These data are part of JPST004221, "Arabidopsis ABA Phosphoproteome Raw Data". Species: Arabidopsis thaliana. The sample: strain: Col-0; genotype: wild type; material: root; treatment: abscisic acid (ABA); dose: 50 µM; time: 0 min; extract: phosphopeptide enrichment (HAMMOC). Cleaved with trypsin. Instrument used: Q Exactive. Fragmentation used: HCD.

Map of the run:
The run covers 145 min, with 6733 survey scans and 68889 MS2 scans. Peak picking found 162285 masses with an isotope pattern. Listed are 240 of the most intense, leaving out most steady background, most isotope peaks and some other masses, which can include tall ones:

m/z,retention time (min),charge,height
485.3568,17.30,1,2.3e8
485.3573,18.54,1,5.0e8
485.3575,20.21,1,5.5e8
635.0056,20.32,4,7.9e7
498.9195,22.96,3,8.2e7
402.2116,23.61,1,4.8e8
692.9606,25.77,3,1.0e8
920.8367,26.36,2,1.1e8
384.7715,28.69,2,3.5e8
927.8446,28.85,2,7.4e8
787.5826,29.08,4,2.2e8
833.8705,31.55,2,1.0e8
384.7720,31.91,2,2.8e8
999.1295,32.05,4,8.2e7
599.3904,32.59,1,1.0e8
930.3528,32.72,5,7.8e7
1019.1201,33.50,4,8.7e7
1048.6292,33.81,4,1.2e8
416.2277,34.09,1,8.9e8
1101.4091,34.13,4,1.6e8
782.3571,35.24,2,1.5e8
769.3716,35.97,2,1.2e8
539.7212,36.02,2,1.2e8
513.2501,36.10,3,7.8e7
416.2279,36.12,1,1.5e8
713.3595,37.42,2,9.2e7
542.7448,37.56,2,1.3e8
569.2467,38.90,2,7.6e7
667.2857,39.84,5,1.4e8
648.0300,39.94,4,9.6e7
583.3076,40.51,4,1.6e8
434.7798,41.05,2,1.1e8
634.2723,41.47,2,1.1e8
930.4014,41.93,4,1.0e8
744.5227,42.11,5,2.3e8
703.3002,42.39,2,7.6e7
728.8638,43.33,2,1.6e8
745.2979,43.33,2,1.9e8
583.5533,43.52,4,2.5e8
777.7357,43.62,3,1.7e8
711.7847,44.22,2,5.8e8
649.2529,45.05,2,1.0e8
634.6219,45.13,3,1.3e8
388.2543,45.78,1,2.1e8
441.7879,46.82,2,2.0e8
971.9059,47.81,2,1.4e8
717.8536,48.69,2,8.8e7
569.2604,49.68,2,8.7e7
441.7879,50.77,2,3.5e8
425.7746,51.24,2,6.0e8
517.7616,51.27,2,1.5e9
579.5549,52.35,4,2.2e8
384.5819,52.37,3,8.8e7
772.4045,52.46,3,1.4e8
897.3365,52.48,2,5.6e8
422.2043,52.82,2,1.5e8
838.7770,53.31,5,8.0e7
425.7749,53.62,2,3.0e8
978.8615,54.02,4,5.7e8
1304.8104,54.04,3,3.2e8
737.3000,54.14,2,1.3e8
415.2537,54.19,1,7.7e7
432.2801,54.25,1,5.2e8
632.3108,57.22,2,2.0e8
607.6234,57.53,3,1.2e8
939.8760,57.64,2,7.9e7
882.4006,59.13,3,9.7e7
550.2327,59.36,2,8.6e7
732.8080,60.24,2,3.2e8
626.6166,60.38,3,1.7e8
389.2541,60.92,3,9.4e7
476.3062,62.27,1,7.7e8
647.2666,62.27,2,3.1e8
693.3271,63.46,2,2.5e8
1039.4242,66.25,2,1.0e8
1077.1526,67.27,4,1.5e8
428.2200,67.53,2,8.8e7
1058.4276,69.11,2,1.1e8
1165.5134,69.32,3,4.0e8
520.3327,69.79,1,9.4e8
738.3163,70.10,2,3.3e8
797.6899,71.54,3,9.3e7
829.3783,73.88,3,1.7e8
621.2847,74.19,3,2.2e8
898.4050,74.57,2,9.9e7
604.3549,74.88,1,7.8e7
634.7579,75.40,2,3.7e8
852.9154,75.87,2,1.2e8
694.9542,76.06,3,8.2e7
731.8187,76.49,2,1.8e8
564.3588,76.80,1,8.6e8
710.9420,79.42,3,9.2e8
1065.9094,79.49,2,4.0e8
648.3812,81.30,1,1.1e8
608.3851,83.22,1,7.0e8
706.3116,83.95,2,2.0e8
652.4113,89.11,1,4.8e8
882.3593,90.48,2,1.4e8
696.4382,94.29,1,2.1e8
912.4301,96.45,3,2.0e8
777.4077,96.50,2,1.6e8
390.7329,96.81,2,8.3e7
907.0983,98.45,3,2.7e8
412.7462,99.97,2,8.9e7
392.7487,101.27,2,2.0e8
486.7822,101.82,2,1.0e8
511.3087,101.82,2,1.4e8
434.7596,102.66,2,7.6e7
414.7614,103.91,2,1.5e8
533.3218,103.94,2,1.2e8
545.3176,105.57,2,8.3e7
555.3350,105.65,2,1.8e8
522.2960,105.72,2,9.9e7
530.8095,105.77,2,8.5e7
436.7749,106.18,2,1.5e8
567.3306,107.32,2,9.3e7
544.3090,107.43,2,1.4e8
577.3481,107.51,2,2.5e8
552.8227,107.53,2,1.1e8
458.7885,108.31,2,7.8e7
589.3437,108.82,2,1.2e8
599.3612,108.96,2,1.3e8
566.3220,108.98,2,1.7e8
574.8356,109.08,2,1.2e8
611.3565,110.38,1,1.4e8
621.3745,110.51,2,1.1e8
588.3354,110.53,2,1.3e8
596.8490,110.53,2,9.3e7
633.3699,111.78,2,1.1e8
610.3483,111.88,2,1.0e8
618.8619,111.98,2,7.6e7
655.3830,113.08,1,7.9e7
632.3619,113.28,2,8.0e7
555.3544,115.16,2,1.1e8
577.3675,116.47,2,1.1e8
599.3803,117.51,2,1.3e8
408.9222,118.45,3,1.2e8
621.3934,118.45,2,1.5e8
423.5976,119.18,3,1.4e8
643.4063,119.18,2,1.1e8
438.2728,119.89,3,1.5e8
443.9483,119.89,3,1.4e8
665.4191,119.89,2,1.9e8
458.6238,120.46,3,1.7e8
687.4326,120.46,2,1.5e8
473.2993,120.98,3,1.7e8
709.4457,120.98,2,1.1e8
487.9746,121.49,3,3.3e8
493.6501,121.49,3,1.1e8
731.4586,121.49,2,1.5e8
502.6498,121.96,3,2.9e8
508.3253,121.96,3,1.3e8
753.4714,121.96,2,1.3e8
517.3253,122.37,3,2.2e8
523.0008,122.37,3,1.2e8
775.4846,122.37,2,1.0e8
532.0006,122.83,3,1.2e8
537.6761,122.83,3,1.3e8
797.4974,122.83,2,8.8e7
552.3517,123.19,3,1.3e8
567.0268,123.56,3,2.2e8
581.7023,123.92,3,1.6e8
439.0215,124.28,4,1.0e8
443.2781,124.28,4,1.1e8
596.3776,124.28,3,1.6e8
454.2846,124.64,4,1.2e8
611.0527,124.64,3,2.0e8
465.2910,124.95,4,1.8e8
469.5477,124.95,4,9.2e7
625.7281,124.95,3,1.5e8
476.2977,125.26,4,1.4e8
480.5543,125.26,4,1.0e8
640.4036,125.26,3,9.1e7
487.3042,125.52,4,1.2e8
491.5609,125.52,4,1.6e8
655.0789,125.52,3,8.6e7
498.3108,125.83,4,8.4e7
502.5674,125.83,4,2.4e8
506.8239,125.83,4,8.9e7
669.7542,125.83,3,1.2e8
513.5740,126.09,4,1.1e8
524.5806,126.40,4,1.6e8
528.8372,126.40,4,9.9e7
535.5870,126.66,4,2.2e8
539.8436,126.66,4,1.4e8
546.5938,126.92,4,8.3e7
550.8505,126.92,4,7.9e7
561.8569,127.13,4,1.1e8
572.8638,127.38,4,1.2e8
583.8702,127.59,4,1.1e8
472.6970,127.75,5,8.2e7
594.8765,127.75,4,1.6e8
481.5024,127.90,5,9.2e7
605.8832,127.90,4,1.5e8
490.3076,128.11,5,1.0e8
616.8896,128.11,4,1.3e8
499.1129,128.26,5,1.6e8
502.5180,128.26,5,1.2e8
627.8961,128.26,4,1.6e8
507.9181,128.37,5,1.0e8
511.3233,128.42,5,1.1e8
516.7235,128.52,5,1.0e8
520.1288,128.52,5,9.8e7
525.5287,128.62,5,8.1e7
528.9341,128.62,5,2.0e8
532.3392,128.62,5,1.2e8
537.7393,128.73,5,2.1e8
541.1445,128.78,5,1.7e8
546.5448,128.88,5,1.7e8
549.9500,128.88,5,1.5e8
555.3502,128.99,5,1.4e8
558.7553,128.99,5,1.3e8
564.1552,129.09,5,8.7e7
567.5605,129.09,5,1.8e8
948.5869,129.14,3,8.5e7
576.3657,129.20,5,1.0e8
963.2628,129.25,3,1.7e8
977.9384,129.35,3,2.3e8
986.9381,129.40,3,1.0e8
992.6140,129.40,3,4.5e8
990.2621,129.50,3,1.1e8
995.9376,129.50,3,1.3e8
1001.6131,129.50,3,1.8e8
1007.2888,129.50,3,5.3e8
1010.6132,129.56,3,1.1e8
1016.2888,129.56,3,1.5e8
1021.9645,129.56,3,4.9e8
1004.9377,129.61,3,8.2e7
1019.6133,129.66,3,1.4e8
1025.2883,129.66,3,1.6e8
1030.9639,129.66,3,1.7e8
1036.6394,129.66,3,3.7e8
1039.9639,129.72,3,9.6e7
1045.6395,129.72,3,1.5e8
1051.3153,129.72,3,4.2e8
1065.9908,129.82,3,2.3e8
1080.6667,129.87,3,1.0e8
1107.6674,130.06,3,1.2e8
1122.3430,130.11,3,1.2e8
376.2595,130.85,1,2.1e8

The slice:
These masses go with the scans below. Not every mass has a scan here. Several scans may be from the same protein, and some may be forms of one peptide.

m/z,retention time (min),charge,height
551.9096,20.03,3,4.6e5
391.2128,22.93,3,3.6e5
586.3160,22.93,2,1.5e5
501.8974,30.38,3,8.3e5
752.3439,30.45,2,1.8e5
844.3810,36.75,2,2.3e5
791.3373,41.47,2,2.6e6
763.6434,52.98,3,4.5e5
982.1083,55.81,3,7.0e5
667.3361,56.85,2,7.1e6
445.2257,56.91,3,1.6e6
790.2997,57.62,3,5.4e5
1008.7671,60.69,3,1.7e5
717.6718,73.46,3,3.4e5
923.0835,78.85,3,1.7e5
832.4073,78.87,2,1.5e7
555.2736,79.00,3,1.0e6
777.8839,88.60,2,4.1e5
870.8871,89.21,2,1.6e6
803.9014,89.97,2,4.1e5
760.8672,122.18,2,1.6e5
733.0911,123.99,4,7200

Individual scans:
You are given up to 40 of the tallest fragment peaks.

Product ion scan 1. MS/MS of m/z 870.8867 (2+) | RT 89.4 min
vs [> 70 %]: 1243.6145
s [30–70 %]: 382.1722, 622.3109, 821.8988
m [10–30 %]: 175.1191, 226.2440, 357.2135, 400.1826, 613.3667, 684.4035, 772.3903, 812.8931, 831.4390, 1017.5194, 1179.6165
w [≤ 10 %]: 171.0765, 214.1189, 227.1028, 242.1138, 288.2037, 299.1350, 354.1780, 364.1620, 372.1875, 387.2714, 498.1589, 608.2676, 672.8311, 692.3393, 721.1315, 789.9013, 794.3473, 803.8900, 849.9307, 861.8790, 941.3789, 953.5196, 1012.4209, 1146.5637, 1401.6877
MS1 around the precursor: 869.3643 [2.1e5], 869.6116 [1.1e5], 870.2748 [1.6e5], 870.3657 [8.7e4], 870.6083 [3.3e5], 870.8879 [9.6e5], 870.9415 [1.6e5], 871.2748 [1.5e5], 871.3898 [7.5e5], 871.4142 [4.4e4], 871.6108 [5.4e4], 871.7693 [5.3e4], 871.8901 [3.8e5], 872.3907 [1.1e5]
Ions assigned: 175.1191 y1 +R, 288.2037 y2 +L, 387.2714 y3 +V, 613.3667 y5 +PE, 684.4035 y6 +A, 831.4390 y7 +M(ox), 1017.5194 y8 +W, 1146.5637 y9 +E, 1243.6145 y10 +P, 622.3109 y10²⁺, 672.8311 y11²⁺ +T, 1401.6877 y12 +G, 498.1589 b5, 953.5196 y8-CH4SO, 1179.6165 y10-CH4SO, 692.3393 y12-H2O²⁺, 171.0765 b2-H3PO4, 242.1138 b3-H3PO4, 299.1350 b4-H3PO4, 400.1826 b5-H3PO4, 821.8988 precursor-H3PO4²⁺, 861.8790 precursor-H2O²⁺, 227.1028 int. PE
Hits: {"S(ph)TAGTPEWM(ox)APEVLR": "possible, 50%", "ST(ph)AGTPEWM(ox)APEVLR": "possible, 45%"}
These differ only in where the modification sits.
Source protein: Serine/threonine-protein kinase EDR1 (EDR1, Q9FPR3)

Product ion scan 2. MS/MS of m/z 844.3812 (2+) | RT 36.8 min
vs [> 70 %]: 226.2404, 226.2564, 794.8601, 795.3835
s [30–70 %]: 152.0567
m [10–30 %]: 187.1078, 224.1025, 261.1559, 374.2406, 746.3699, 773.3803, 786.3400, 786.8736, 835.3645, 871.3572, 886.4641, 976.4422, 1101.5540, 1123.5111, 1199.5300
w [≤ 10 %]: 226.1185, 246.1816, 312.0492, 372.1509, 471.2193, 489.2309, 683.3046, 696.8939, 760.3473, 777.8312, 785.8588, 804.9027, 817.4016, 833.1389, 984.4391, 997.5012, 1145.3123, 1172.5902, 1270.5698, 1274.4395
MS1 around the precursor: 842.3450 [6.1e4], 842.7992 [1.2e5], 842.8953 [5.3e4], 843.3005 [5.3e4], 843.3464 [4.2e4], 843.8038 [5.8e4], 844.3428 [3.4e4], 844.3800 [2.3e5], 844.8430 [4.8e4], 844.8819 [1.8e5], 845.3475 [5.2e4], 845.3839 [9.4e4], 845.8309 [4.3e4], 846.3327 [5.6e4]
Ions assigned: 261.1559 y2 +NK, 374.2406 y3 +L, 871.3572 y8, 984.4391 y9 +I, 1199.5300 y11 +SQ, 1270.5698 y12 +A, 187.1078 b2 +VS, 489.2309 b6, 817.4016 b9 +SQI, 773.3803 y8-H3PO4, 886.4641 y9-H3PO4, 1101.5540 y11-H3PO4, 1172.5902 y12-H3PO4, 786.3400 y16-NH3²⁺, 226.1185 b3-H2O, 471.2193 b6-H2O
Hits: {"VSGSSASQISGGS(ph)ELNK": "possible, 55%", "VSGSSASQIS(ph)GGSELNK": "possible, 40%"}
These differ only in where the modification sits.
Source protein: Zinc finger PHD-type domain-containing protein (C24_LOCUS3239, A0A5S9WID8)

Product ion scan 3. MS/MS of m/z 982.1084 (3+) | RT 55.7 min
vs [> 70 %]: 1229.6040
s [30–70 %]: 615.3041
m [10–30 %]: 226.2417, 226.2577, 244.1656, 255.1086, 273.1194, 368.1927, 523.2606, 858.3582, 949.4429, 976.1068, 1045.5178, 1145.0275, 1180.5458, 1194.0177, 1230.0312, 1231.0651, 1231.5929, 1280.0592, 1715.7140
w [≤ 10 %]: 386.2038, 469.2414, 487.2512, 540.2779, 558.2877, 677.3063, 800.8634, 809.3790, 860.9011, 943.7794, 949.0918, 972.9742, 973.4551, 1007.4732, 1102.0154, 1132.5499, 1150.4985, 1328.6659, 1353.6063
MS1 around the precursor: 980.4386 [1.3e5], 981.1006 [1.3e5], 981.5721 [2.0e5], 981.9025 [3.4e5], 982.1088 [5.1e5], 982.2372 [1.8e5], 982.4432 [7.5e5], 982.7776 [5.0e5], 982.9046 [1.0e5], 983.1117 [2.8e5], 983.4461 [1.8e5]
Ions assigned: 1045.5178 y10, 523.2606 y10²⁺, 1132.5499 y11 +S, 1229.6040 y12 +P, 615.3041 y12²⁺, 1328.6659 y13 +V, 1150.4985 y22²⁺, 1194.0177 y23²⁺ +S, 1280.0592 y25²⁺ +TA, 273.1194 b3 +ANS, 386.2038 b4 +L, 487.2512 b5 +T, 558.2877 b6 +A, 1715.7140 b17, 858.3582 b17²⁺, 1007.4732 y20-H3PO4²⁺, 1145.0275 y23-H3PO4²⁺, 1180.5458 y24-H3PO4²⁺, 1231.0651 y25-H3PO4²⁺, 255.1086 b3-H2O, 368.1927 b4-H2O, 469.2414 b5-H2O, 540.2779 b6-H2O, 809.3790 b17-H3PO4²⁺, 949.4429 precursor-H3PO4³⁺, 976.1068 precursor-H2O³⁺
Hits: {"ANSLTASSTGS(ph)SDDNKVPSPSTNEAAEVK": "possible, 45%", "ANSLTASSTGSS(ph)DDNKVPSPSTNEAAEVK": "possible, 40%", "other": "unlikely, 15%"}
These differ only in where the modification sits.
Source protein: Protein WVD2-like 2 (WDL2, Q9ASW8)

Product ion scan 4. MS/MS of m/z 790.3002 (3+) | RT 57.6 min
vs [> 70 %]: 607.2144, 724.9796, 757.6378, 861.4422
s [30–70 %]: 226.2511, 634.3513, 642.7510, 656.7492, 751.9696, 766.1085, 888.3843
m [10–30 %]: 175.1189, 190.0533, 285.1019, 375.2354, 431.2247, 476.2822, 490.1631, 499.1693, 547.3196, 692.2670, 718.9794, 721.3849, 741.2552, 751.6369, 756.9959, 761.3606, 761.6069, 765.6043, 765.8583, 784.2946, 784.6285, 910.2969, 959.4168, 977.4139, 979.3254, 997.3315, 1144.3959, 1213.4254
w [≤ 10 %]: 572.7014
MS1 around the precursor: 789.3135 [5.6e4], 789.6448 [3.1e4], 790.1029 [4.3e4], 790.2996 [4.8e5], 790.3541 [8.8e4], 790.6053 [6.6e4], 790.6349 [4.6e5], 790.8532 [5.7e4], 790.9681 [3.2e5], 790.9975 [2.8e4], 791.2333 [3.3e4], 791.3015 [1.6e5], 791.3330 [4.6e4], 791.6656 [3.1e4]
Ions assigned: 175.1189 y1 +R, 375.2354 y3 +SI, 476.2822 y4 +T, 547.3196 y5 +A, 634.3513 y6 +S, 721.3849 y7 +S, 888.3843 y8 +S(ph), 959.4168 y9 +A, 285.1019 b2 +M(ox)H, 910.2969 b7, 997.3315 b8 +S, 499.1693 b8²⁺, 1144.3959 b9 +F, 572.7014 b9²⁺, 741.2552 b12²⁺ +S(ph)VA, 861.4422 y9-H3PO4, 431.2247 y9-H3PO4²⁺, 979.3254 b8-H2O, 490.1631 b8-H2O²⁺, 1213.4254 b10-H3PO4, 607.2144 b10-H3PO4²⁺, 656.7492 b11-H3PO4²⁺, 692.2670 b12-H3PO4²⁺, 757.6378 precursor-H3PO4³⁺, 784.2946 precursor-H2O³⁺, 784.6285 precursor-NH3³⁺
Hits: {"M(ox)HHDEEDSFS(ph)VAS(ph)SSATSIR": "probable, 90%"}
Source protein: Protein WVD2-like 2 (WDL2, Q9ASW8)

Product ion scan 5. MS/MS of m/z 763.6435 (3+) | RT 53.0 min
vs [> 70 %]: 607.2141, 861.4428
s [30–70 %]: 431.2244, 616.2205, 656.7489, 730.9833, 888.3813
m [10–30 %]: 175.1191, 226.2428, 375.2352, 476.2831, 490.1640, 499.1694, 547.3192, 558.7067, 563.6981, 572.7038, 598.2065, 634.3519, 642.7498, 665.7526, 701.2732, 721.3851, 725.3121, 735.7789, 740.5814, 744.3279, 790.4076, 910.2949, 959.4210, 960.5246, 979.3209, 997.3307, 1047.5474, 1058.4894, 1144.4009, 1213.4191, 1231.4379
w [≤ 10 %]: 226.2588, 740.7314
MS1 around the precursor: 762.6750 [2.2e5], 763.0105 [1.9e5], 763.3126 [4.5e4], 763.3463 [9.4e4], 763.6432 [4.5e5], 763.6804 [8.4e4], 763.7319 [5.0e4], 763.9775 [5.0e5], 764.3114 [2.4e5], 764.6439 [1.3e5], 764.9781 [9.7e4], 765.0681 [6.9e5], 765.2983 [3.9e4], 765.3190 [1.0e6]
Relative to scan 4, the neutral mass is about 79.97 Da lighter. The peaks in common include scan 4's y1, y3, y4, y5, y6, y7, y8 and y9. Shifted by that mass, divided by the ion's charge: scan 4's b12²⁺ to 701.2732.
Ions assigned: 175.1191 y1 +R, 375.2352 y3 +SI, 476.2831 y4 +T, 547.3192 y5 +A, 634.3519 y6 +S, 721.3851 y7 +S, 888.3813 y8 +S(ph), 959.4210 y9 +A, 1058.4894 y10 +V, 910.2949 b7, 997.3307 b8 +S, 499.1694 b8²⁺, 1144.4009 b9 +F, 572.7038 b9²⁺, 1231.4379 b10 +S, 616.2205 b10²⁺, 665.7526 b11²⁺ +V, 701.2732 b12²⁺ +A, 790.4076 y8-H3PO4, 861.4428 y9-H3PO4, 431.2244 y9-H3PO4²⁺, 1047.5474 y11-H3PO4, 979.3209 b8-H2O, 490.1640 b8-H2O²⁺, 563.6981 b9-H2O²⁺, 1213.4191 b10-H2O, 607.2141 b10-H2O²⁺, 656.7489 b11-H2O²⁺, 735.7789 b13-H3PO4²⁺, 730.9833 precursor-H3PO4³⁺
Hits: {"M(ox)HHDEEDSFSVAS(ph)SSATSIR": "probable, 95%"}
Source protein: Protein WVD2-like 2 (WDL2, Q9ASW8)

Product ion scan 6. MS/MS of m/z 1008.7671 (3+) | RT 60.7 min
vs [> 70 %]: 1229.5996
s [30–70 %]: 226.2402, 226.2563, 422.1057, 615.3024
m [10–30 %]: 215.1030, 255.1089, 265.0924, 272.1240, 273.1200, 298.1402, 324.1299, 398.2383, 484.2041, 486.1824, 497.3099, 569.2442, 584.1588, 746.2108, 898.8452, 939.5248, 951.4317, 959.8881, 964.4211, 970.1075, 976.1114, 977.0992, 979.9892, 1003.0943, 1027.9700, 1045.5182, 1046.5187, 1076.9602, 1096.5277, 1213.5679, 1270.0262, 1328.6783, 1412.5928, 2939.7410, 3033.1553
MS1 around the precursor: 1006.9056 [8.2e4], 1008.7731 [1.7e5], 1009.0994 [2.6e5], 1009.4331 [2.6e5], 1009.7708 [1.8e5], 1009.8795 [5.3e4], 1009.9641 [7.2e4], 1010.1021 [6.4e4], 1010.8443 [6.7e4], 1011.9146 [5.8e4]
Ions assigned: none
Hits: not identified

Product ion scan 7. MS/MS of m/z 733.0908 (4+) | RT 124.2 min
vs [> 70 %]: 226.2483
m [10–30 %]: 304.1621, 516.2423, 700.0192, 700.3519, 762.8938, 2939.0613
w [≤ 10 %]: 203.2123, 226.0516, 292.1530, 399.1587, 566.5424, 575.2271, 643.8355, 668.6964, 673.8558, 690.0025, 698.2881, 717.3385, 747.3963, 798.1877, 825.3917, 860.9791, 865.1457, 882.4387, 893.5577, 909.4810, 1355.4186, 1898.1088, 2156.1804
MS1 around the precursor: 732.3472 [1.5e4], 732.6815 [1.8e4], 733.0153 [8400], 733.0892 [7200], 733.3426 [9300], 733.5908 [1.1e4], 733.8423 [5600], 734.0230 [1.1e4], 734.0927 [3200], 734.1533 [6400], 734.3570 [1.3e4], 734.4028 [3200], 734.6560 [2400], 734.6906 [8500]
Ions assigned: none
Hits: none found

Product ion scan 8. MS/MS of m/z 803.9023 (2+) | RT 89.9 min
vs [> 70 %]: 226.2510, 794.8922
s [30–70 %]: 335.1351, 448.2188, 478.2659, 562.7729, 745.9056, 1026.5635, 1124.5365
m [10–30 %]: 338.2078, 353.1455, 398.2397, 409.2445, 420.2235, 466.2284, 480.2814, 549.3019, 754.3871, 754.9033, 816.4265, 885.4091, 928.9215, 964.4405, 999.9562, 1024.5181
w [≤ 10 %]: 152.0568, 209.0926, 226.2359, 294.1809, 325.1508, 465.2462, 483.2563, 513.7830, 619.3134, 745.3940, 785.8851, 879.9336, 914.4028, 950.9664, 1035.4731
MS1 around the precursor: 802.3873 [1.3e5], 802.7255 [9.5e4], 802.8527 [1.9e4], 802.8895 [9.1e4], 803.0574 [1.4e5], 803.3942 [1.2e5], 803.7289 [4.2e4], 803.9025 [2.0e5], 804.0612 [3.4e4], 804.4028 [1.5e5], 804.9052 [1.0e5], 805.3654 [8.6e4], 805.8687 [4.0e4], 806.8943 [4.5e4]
Ions assigned: 294.1809 y2 +FK, 478.2659 y4 +PS, 549.3019 y5 +A, 914.4028 y8 +S(ph)PT, 1124.5365 y10 +PL, 562.7729 y10²⁺, 619.3134 y11²⁺ +L, 483.2563 b5, 816.4265 y8-H3PO4, 1026.5635 y10-H3PO4, 513.7830 y10-H3PO4²⁺, 209.0926 b2-NH3, 353.1455 b4-NH3, 465.2462 b5-H2O, 466.2284 b5-NH3, 754.9033 precursor-H3PO4²⁺, 794.8922 precursor-H2O²⁺
Hits: {"QPGSLPLS(ph)PTAPSFK": "probable, 85%", "other": "unlikely, 15%"}
Source protein: Zinc finger PHD-type domain-containing protein (C24_LOCUS3239, A0A5S9WID8)

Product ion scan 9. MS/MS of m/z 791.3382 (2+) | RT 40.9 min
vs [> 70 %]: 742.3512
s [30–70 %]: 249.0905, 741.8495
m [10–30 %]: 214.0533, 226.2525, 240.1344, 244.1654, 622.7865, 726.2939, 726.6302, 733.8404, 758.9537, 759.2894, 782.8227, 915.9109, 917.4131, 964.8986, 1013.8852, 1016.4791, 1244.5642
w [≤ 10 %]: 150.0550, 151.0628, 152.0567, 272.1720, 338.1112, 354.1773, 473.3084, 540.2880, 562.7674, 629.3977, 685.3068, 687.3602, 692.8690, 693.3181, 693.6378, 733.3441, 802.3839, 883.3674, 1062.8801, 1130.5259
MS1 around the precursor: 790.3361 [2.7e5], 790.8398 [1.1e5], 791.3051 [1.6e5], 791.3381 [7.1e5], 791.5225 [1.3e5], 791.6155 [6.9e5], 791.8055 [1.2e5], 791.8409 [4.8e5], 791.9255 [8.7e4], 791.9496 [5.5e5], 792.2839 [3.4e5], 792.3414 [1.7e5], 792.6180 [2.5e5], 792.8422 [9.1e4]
Ions assigned: 540.2880 y4, 687.3602 y5 +F, 802.3839 y6 +D, 917.4131 y7 +D, 1016.4791 y8 +V, 1130.5259 y9 +N, 1244.5642 y10 +N, 622.7865 y10²⁺, 338.1112 b3 +S(ph)GL, 240.1344 b3-H3PO4, 354.1773 b4-H3PO4, 742.3512 precursor-H3PO4²⁺, 782.8227 precursor-NH3²⁺
Hits: {"S(ph)GLNNVDDFHQQK": "confident, 99%"}
Source protein: Serine/threonine-protein kinase EDR1 (EDR1, Q9FPR3)

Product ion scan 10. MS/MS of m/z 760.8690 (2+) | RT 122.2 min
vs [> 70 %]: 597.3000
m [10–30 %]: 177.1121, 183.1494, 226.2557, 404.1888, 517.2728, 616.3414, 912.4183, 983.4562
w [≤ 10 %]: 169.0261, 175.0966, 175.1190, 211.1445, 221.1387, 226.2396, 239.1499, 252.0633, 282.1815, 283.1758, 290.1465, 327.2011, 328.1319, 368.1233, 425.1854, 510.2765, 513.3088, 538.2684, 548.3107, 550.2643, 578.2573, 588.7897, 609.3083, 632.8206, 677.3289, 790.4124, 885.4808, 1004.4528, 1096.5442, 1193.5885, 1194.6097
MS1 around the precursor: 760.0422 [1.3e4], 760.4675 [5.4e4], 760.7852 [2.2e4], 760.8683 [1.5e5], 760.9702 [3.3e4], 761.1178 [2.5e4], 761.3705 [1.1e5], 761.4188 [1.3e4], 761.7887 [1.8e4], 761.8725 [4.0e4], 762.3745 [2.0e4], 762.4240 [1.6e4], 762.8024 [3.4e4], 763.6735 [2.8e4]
Ions assigned: 328.1319 y2 +T(ph)K, 425.1854 y3 +P, 538.2684 y4 +I, 983.4562 b8, 1096.5442 b9 +I, 1193.5885 b10 +P, 597.3000 b10²⁺, 327.2011 y3-H3PO4, 885.4808 b8-H3PO4, 548.3107 b10-H3PO4²⁺, 588.7897 b10-NH3²⁺
Hits: {"LS(ph)NVVFRSIPT(ph)K": "unlikely, 35%", "LSNVVFRS(ph)IPT(ph)K": "unlikely, 25%", "other": "possible, 40%"}
These differ only in where the modification sits.
Source protein: Uncharacterized protein (C24_LOCUS5272, A0A5S9WPC6), if the peptide is right

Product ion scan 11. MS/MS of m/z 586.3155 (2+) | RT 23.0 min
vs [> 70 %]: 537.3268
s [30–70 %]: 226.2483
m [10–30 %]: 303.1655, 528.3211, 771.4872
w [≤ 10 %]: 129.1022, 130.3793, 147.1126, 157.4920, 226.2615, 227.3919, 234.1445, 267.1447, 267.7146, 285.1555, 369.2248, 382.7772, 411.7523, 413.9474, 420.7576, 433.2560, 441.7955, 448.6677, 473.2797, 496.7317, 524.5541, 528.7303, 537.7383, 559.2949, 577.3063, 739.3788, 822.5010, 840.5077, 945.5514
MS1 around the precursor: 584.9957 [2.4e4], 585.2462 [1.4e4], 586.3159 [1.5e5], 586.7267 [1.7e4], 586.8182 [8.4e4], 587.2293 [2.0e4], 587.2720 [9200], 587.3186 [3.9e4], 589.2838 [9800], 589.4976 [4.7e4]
Ions assigned: 147.1126 y1 +K, 234.1445 y2 +S, 739.3788 y6, 433.2560 b3 +LYR, 771.4872 b6 +PLK, 129.1022 y1-H2O, 303.1655 y3-H3PO4, 840.5077 b7-H3PO4, 420.7576 b7-H3PO4²⁺, 537.3268 precursor-H3PO4²⁺, 577.3063 precursor-H2O²⁺
Hits: {"LYRPLKS(ph)SK": "confident, 98%"}
Source protein: Armadillo repeat only 4 (ARO4, Q38957)

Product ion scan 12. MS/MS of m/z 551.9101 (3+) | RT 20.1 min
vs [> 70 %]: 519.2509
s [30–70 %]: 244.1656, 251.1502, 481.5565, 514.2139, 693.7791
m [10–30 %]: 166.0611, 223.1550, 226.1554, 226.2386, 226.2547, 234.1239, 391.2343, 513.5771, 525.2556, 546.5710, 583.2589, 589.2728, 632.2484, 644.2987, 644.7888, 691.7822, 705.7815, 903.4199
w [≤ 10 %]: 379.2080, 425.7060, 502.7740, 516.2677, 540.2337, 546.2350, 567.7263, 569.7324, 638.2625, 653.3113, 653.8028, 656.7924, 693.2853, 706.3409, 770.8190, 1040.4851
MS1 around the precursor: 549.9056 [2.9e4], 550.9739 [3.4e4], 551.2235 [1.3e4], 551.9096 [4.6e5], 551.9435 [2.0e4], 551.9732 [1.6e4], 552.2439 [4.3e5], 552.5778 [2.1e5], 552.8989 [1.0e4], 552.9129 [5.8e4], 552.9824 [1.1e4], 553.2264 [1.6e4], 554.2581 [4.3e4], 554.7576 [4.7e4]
Ions assigned: 244.1656 y2 +PK, 391.2343 y3 +F, 706.3409 y6 +GEE, 569.7324 y9²⁺ +HS(ph)Q, 638.2625 y10²⁺ +H, 770.8190 y12²⁺ +HQ, 514.2139 y12³⁺, 251.1502 b2 +LH, 379.2080 b3 +Q, 516.2677 b4 +H, 567.7263 b9²⁺, 632.2484 b10²⁺ +E, 705.7815 b11²⁺ +F, 226.1554 y2-H2O, 903.4199 y8-H3PO4, 1040.4851 y9-H3PO4, 589.2728 y10-H3PO4²⁺, 693.2853 y11-H2O²⁺, 693.7791 y11-NH3²⁺, 425.7060 b7-H3PO4²⁺, 583.2589 b10-H3PO4²⁺, 656.7924 b11-H3PO4²⁺, 223.1550 a2, 519.2509 precursor-H3PO4³⁺, 546.2350 precursor-NH3³⁺, 546.5710 precursor-NH3³⁺ 13C
Hits: {"LHQHHS(ph)QGEEFPK": "confident, 99%"}
Source protein: Zinc finger PHD-type domain-containing protein (C24_LOCUS3239, A0A5S9WID8)

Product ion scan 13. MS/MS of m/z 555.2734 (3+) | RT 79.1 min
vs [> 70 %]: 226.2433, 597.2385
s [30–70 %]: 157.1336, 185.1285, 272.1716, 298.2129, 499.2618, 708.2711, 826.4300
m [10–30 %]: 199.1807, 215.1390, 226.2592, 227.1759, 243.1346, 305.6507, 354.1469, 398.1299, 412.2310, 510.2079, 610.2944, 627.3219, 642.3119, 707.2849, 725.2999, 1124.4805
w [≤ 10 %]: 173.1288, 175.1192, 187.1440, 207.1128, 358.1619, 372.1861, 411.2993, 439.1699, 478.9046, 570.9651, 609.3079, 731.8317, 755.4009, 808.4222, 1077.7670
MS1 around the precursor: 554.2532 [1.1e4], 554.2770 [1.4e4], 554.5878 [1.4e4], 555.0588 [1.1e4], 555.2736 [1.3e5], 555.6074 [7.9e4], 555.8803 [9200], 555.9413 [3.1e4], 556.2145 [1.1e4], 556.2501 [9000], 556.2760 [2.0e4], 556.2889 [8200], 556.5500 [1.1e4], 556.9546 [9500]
Ions assigned: 175.1192 y1 +R, 272.1716 y2 +P, 439.1699 y3 +S(ph), 510.2079 y4 +A, 597.2385 y5 +S, 725.2999 y6 +Q, 1124.4805 y11, 185.1285 b2 +AL, 298.2129 b3 +L, 411.2993 b4 +I, 826.4300 b9, 412.2310 y4-H3PO4, 499.2618 y5-H3PO4, 627.3219 y6-H3PO4, 707.2849 y6-H2O, 708.2711 y6-NH3, 354.1469 y6-H2O²⁺, 731.8317 y14-NH3²⁺, 808.4222 b9-H2O, 157.1336 a2, 199.1807 int. LL-CO, 215.1390 int. IE-CO, 227.1759 int. LL, 243.1346 int. IE, 358.1619 int. IED
Hits: {"ALLIEDGGGLQSAS(ph)PR": "confident, 99%"}
Source protein: Protein REDUCED WALL ACETYLATION 2 (RWA2, Q0WW17)

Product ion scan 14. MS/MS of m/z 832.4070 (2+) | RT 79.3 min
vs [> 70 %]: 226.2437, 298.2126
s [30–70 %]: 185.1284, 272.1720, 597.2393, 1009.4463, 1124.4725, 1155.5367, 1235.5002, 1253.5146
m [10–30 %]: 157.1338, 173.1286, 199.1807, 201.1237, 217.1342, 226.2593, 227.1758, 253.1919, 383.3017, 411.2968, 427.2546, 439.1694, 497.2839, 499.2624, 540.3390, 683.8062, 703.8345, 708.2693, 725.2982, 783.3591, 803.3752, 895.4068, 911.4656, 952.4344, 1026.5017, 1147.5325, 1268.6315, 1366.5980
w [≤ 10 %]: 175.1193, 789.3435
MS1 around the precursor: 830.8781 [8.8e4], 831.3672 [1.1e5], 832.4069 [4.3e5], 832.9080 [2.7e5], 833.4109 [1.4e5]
Same neutral mass as scan 13, at another charge and at about the same time. Shared peaks include scan 13's b3, b4, y1, y2, y3, y5, y6 and y11.
Ions assigned: 175.1193 y1 +R, 272.1720 y2 +P, 439.1694 y3 +S(ph), 597.2393 y5 +SA, 725.2982 y6 +Q, 895.4068 y8 +GL, 1009.4463 y10 +GG, 1124.4725 y11 +D, 1253.5146 y12 +E, 1366.5980 y13 +I, 683.8062 y13²⁺, 185.1284 b2 +AL, 298.2126 b3 +L, 411.2968 b4 +I, 540.3390 b5 +E, 499.2624 y5-H3PO4, 708.2693 y6-NH3, 911.4656 y10-H3PO4, 1026.5017 y11-H3PO4, 1155.5367 y12-H3PO4, 1235.5002 y12-H2O, 1268.6315 y13-H3PO4, 157.1338 a2, 383.3017 a4, 199.1807 int. LL-CO, 227.1758 int. LL
Hits: {"ALLIEDGGGLQSAS(ph)PR": "confident, 98%"}
Source protein: Protein REDUCED WALL ACETYLATION 2 (RWA2, Q0WW17)

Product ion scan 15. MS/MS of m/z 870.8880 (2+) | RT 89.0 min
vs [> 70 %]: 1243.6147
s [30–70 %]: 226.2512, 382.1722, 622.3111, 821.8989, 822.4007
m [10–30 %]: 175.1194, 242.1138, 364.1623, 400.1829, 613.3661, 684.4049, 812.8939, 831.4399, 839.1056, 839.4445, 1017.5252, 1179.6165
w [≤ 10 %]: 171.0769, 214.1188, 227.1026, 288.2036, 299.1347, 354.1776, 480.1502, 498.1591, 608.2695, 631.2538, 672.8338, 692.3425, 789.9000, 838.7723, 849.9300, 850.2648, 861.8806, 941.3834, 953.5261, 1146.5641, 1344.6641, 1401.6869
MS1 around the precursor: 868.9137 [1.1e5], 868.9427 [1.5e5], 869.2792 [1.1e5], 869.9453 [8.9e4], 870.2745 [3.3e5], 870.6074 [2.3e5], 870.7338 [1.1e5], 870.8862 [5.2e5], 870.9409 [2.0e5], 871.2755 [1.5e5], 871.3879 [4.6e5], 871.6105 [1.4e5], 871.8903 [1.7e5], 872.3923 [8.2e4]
Ions assigned: 175.1194 y1 +R, 288.2036 y2 +L, 613.3661 y5 +PEV, 684.4049 y6 +A, 831.4399 y7 +M(ox), 1017.5252 y8 +W, 1146.5641 y9 +E, 1243.6147 y10 +P, 622.3111 y10²⁺, 1344.6641 y11 +T, 672.8338 y11²⁺, 1401.6869 y12 +G, 498.1591 b5, 953.5261 y8-CH4SO, 1179.6165 y10-CH4SO, 692.3425 y12-H2O²⁺, 171.0769 b2-H3PO4, 242.1138 b3-H3PO4, 299.1347 b4-H3PO4, 400.1829 b5-H3PO4, 480.1502 b5-H2O, 821.8989 precursor-H3PO4²⁺, 861.8806 precursor-H2O²⁺, 227.1026 int. PE, 631.2538 int. PEWM(ox)A, 822.4007 precursor-H3PO4²⁺ 13C
Hits: {"ST(ph)AGTPEWM(ox)APEVLR": "possible, 50%", "S(ph)TAGTPEWM(ox)APEVLR": "possible, 50%"}
These differ only in where the modification sits.
Source protein: Serine/threonine-protein kinase EDR1 (EDR1, Q9FPR3)

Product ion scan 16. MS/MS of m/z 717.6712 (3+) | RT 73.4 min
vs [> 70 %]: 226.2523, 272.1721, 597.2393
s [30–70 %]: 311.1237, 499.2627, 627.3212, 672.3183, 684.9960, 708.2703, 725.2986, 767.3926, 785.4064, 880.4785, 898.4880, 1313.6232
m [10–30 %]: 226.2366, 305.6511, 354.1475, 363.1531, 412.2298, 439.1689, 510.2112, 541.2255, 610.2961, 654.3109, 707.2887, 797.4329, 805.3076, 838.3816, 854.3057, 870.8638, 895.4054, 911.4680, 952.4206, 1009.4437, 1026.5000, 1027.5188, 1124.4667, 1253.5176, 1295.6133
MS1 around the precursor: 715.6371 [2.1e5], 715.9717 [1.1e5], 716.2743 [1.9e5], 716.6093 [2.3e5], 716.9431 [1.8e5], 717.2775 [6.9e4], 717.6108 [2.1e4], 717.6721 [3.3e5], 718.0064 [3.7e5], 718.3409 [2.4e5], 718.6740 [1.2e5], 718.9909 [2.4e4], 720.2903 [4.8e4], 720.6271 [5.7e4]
Relative to scan 14, this peptide measures about 487.19 Da heavier. Recurring here: scan 14's y2, y3, y5, y6, y8, y10, y11 and y12. Moved by the same mass: that scan's b2 to 672.3183 (b6 here), b3 to 785.4064 (b7 here), b4 to 898.4880 (b8 here), b5 to 1027.5188 (b9 here).
Ions assigned: 272.1721 y2 +PR, 439.1689 y3 +S(ph), 510.2112 y4 +A, 597.2393 y5 +S, 725.2986 y6 +Q, 363.1531 y6²⁺, 838.3816 y7 +L, 895.4054 y8 +G, 952.4206 y9 +G, 1009.4437 y10 +G, 1124.4667 y11 +D, 1253.5176 y12 +E, 672.3183 b6, 785.4064 b7 +L, 898.4880 b8 +I, 1027.5188 b9 +E, 1313.6232 b13, 412.2298 y4-H3PO4, 499.2627 y5-H3PO4, 627.3212 y6-H3PO4, 707.2887 y6-H2O, 708.2703 y6-NH3, 354.1475 y6-H2O²⁺, 797.4329 y8-H3PO4, 911.4680 y10-H3PO4, 1026.5000 y11-H3PO4, 541.2255 b5-H2O, 654.3109 b6-H2O, 767.3926 b7-H2O, 880.4785 b8-H2O, 1295.6133 b13-H2O
Hits: {"EDDKALLIEDGGGLQSAS(ph)PR": "confident, 99%"}
Source protein: Protein REDUCED WALL ACETYLATION 2 (RWA2, Q0WW17)

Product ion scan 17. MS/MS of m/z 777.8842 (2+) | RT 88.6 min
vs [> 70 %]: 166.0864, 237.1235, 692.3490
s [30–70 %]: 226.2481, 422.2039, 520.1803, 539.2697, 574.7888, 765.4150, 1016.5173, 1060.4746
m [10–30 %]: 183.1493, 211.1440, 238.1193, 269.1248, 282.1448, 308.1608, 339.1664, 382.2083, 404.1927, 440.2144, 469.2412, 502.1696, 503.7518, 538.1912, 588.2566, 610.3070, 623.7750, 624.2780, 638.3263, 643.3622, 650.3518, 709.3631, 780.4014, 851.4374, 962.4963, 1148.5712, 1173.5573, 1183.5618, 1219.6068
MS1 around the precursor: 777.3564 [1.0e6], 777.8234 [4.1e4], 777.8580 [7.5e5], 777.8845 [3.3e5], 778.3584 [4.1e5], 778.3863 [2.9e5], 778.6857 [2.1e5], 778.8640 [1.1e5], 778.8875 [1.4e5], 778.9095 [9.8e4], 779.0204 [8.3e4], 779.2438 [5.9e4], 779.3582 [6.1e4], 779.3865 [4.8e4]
Ions assigned: 765.4150 y7, 1060.4746 y9 +NT(ph), 1173.5573 y10 +L, 692.3490 y12²⁺ +PL, 269.1248 b3 +GNP, 382.2083 b4 +L, 650.3518 y6-H2O, 962.4963 y9-H3PO4, 643.3622 y12-H3PO4²⁺
Hits: {"GNPLLNT(ph)PTSFSVK": "probable, 90%"}
Source protein: Uncharacterized protein (Q8LD33)

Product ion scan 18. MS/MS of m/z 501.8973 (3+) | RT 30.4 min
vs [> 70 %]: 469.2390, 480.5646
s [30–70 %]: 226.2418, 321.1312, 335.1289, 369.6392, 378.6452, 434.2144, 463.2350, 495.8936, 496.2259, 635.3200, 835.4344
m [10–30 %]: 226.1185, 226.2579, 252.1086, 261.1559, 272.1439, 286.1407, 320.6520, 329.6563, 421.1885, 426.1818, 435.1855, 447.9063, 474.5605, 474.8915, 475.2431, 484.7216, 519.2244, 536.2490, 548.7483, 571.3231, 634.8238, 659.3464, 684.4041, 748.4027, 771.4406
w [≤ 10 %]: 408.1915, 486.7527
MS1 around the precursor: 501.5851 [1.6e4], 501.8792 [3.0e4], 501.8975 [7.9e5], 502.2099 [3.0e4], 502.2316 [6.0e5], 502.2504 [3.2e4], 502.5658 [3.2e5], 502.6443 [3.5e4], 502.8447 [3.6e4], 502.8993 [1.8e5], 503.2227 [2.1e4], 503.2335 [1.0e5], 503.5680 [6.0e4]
Ions assigned: 261.1559 y2 +NK, 408.1915 y3 +M(ox), 536.2490 y4 +Q, 635.3200 y5 +V, 748.4027 y6 +L, 835.4344 y7 +S, 486.7527 y8²⁺ +H, 252.1086 b2 +HN, 335.1289 b5²⁺ +S(ph)IH, 378.6452 b6²⁺ +S, 435.1855 b7²⁺ +L, 484.7216 b8²⁺ +V, 548.7483 b9²⁺ +Q, 519.2244 y4-NH3, 571.3231 y5-CH4SO, 684.4041 y6-CH4SO, 771.4406 y7-CH4SO, 634.8238 y11-H3PO4²⁺, 321.1312 b3-H3PO4, 434.2144 b4-H3PO4, 286.1407 b5-H3PO4²⁺, 329.6563 b6-H3PO4²⁺, 369.6392 b6-H2O²⁺, 426.1818 b7-H2O²⁺, 469.2390 precursor-H3PO4³⁺, 480.5646 precursor-CH4SO³⁺, 495.8936 precursor-H2O³⁺, 496.2259 precursor-NH3³⁺
Hits: {"HNS(ph)IHSLVQM(ox)NK": "confident, 99%"}
Source protein: Armadillo repeat only 4 (ARO4, Q38957)

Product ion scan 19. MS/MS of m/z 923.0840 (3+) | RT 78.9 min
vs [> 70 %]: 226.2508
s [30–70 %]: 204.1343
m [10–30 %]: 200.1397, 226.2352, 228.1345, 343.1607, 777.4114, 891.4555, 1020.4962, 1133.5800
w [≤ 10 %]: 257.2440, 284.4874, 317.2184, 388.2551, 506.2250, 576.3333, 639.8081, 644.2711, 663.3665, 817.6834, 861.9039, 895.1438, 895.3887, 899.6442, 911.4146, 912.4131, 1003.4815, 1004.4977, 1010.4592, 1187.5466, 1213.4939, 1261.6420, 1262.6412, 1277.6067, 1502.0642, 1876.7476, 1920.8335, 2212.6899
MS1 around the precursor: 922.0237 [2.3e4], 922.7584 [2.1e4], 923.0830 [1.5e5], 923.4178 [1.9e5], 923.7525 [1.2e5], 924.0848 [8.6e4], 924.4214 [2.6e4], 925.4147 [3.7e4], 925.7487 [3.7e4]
Ions assigned: 204.1343 y2 +GK, 317.2184 y3 +I, 388.2551 y4 +A, 576.3333 y6 +ST, 663.3665 y7 +S, 777.4114 y8 +N, 891.4555 y9 +N, 1020.4962 y10 +E, 1133.5800 y11 +L, 1261.6420 y12 +Q, 1004.4977 y20²⁺, 228.1345 b2 +NI, 343.1607 b3 +D, 506.2250 b4 +Y, 200.1397 a2, 1262.6412 y12 13C
Hits: {"NIDYSS(ph)PSSVTSSTQLENNSSTAIGK": "likely, 75%", "NIDYS(ph)SPSSVTSSTQLENNSSTAIGK": "unlikely, 10%", "other": "unlikely, 15%"}
These differ only in where the modification sits.
Source protein: Serine/threonine-protein kinase EDR1 (EDR1, Q9FPR3)

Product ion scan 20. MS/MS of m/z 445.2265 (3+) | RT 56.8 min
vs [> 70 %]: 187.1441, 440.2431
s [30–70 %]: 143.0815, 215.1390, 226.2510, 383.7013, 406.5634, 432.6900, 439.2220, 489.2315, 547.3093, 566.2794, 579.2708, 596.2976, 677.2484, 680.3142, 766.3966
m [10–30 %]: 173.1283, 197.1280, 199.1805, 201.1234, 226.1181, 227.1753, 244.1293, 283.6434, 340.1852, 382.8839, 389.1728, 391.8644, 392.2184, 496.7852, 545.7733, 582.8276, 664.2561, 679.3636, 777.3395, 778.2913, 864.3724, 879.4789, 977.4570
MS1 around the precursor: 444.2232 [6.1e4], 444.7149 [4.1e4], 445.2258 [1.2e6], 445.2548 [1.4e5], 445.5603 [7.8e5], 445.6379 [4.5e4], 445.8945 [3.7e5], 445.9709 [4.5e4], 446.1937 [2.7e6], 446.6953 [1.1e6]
Ions assigned: 664.2561 y5, 777.3395 y6 +L, 389.1728 y6²⁺, 864.3724 y7 +S, 432.6900 y7²⁺, 977.4570 y8 +L, 489.2315 y8²⁺, 545.7733 y9²⁺ +L, 596.2976 y10²⁺ +T, 143.0815 b2 +AA, 244.1293 b3 +T, 566.2794 y5-H3PO4, 283.6434 y5-H3PO4²⁺, 679.3636 y6-H3PO4, 340.1852 y6-H3PO4²⁺, 766.3966 y7-H3PO4, 383.7013 y7-H3PO4²⁺, 879.4789 y8-H3PO4, 496.7852 y9-H3PO4²⁺, 547.3093 y10-H3PO4²⁺, 582.8276 y11-H3PO4²⁺, 226.1181 b3-H2O, 439.2220 precursor-H2O³⁺, 173.1283 int. LS-CO, 187.1441 int. TL-CO, 197.1280 int. TL-H2O, 199.1805 int. LL-CO, 201.1234 int. LS, 215.1390 int. TL, 227.1753 int. LL
Hits: {"AATLLSLGS(ph)HQR": "confident, 99%"}
Source protein: Serine/threonine-protein kinase EDR1 (EDR1, Q9FPR3)

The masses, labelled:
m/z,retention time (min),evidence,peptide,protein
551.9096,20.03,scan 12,LHQHHS(ph)QGEEFPK,Zinc finger PHD-type domain-containing protein (A0A5S9WID8)
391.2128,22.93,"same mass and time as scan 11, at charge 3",LYRPLKS(ph)SK,ARO4
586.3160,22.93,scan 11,LYRPLKS(ph)SK,ARO4
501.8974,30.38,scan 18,HNS(ph)IHSLVQM(ox)NK,ARO4
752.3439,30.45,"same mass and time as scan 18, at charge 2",HNS(ph)IHSLVQM(ox)NK,ARO4
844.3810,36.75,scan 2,VSGSSASQISGGS(ph)ELNK (site uncertain),Zinc finger PHD-type domain-containing protein (A0A5S9WID8)
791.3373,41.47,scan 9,S(ph)GLNNVDDFHQQK,EDR1
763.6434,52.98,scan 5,M(ox)HHDEEDSFSVAS(ph)SSATSIR,WDL2
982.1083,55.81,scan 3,ANSLTASSTGS(ph)SDDNKVPSPSTNEAAEVK (site uncertain),WDL2
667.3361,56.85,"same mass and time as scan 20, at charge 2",AATLLSLGS(ph)HQR,EDR1
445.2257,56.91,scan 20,AATLLSLGS(ph)HQR,EDR1
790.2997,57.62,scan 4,M(ox)HHDEEDSFS(ph)VAS(ph)SSATSIR,WDL2
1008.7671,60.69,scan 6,unlabelled,-
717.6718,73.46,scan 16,EDDKALLIEDGGGLQSAS(ph)PR,RWA2
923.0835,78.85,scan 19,NIDYSS(ph)PSSVTSSTQLENNSSTAIGK (site uncertain),EDR1
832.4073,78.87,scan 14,ALLIEDGGGLQSAS(ph)PR,RWA2
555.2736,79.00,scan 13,ALLIEDGGGLQSAS(ph)PR,RWA2
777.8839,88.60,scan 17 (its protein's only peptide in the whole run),GNPLLNT(ph)PTSFSVK,Uncharacterized protein (Q8LD33) (rests on one peptide)
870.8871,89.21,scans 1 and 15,S(ph)TAGTPEWM(ox)APEVLR (site uncertain),EDR1
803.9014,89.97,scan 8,QPGSLPLS(ph)PTAPSFK,Zinc finger PHD-type domain-containing protein (A0A5S9WID8)
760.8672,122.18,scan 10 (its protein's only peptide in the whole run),LS(ph)NVVFRSIPT(ph)K (only a guess),"Uncharacterized protein (A0A5S9WPC6), if the peptide is right (rests on one peptide)"
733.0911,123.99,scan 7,unlabelled,-

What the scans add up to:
- Scans 1, 9, 15, 19 and 20: 4 peptides of Serine/threonine-protein kinase EDR1 (EDR1, Q9FPR3). These scans cover residues 106-117, 400-425, 476-488 and 826-840 of its 933 residues.
- Scans 2, 8 and 12: 3 peptides of Zinc finger PHD-type domain-containing protein (C24_LOCUS3239, A0A5S9WID8). These scans cover residues 466-482, 742-756 and 976-988 of its 1069 residues.
- Scans 3, 4 and 5: 2 peptides of Protein WVD2-like 2 (WDL2, Q9ASW8). These scans cover residues 14-42 and 134-153 of its 338 residues.
- Scans 11 and 18: 2 peptides of Armadillo repeat only 4 (ARO4, Q38957). These scans cover residues 305-316 and 326-334 of its 615 residues.
- Scans 13, 14 and 16: 2 peptides of Protein REDUCED WALL ACETYLATION 2 (RWA2, Q0WW17). These scans cover residues 59-78 of its 545 residues.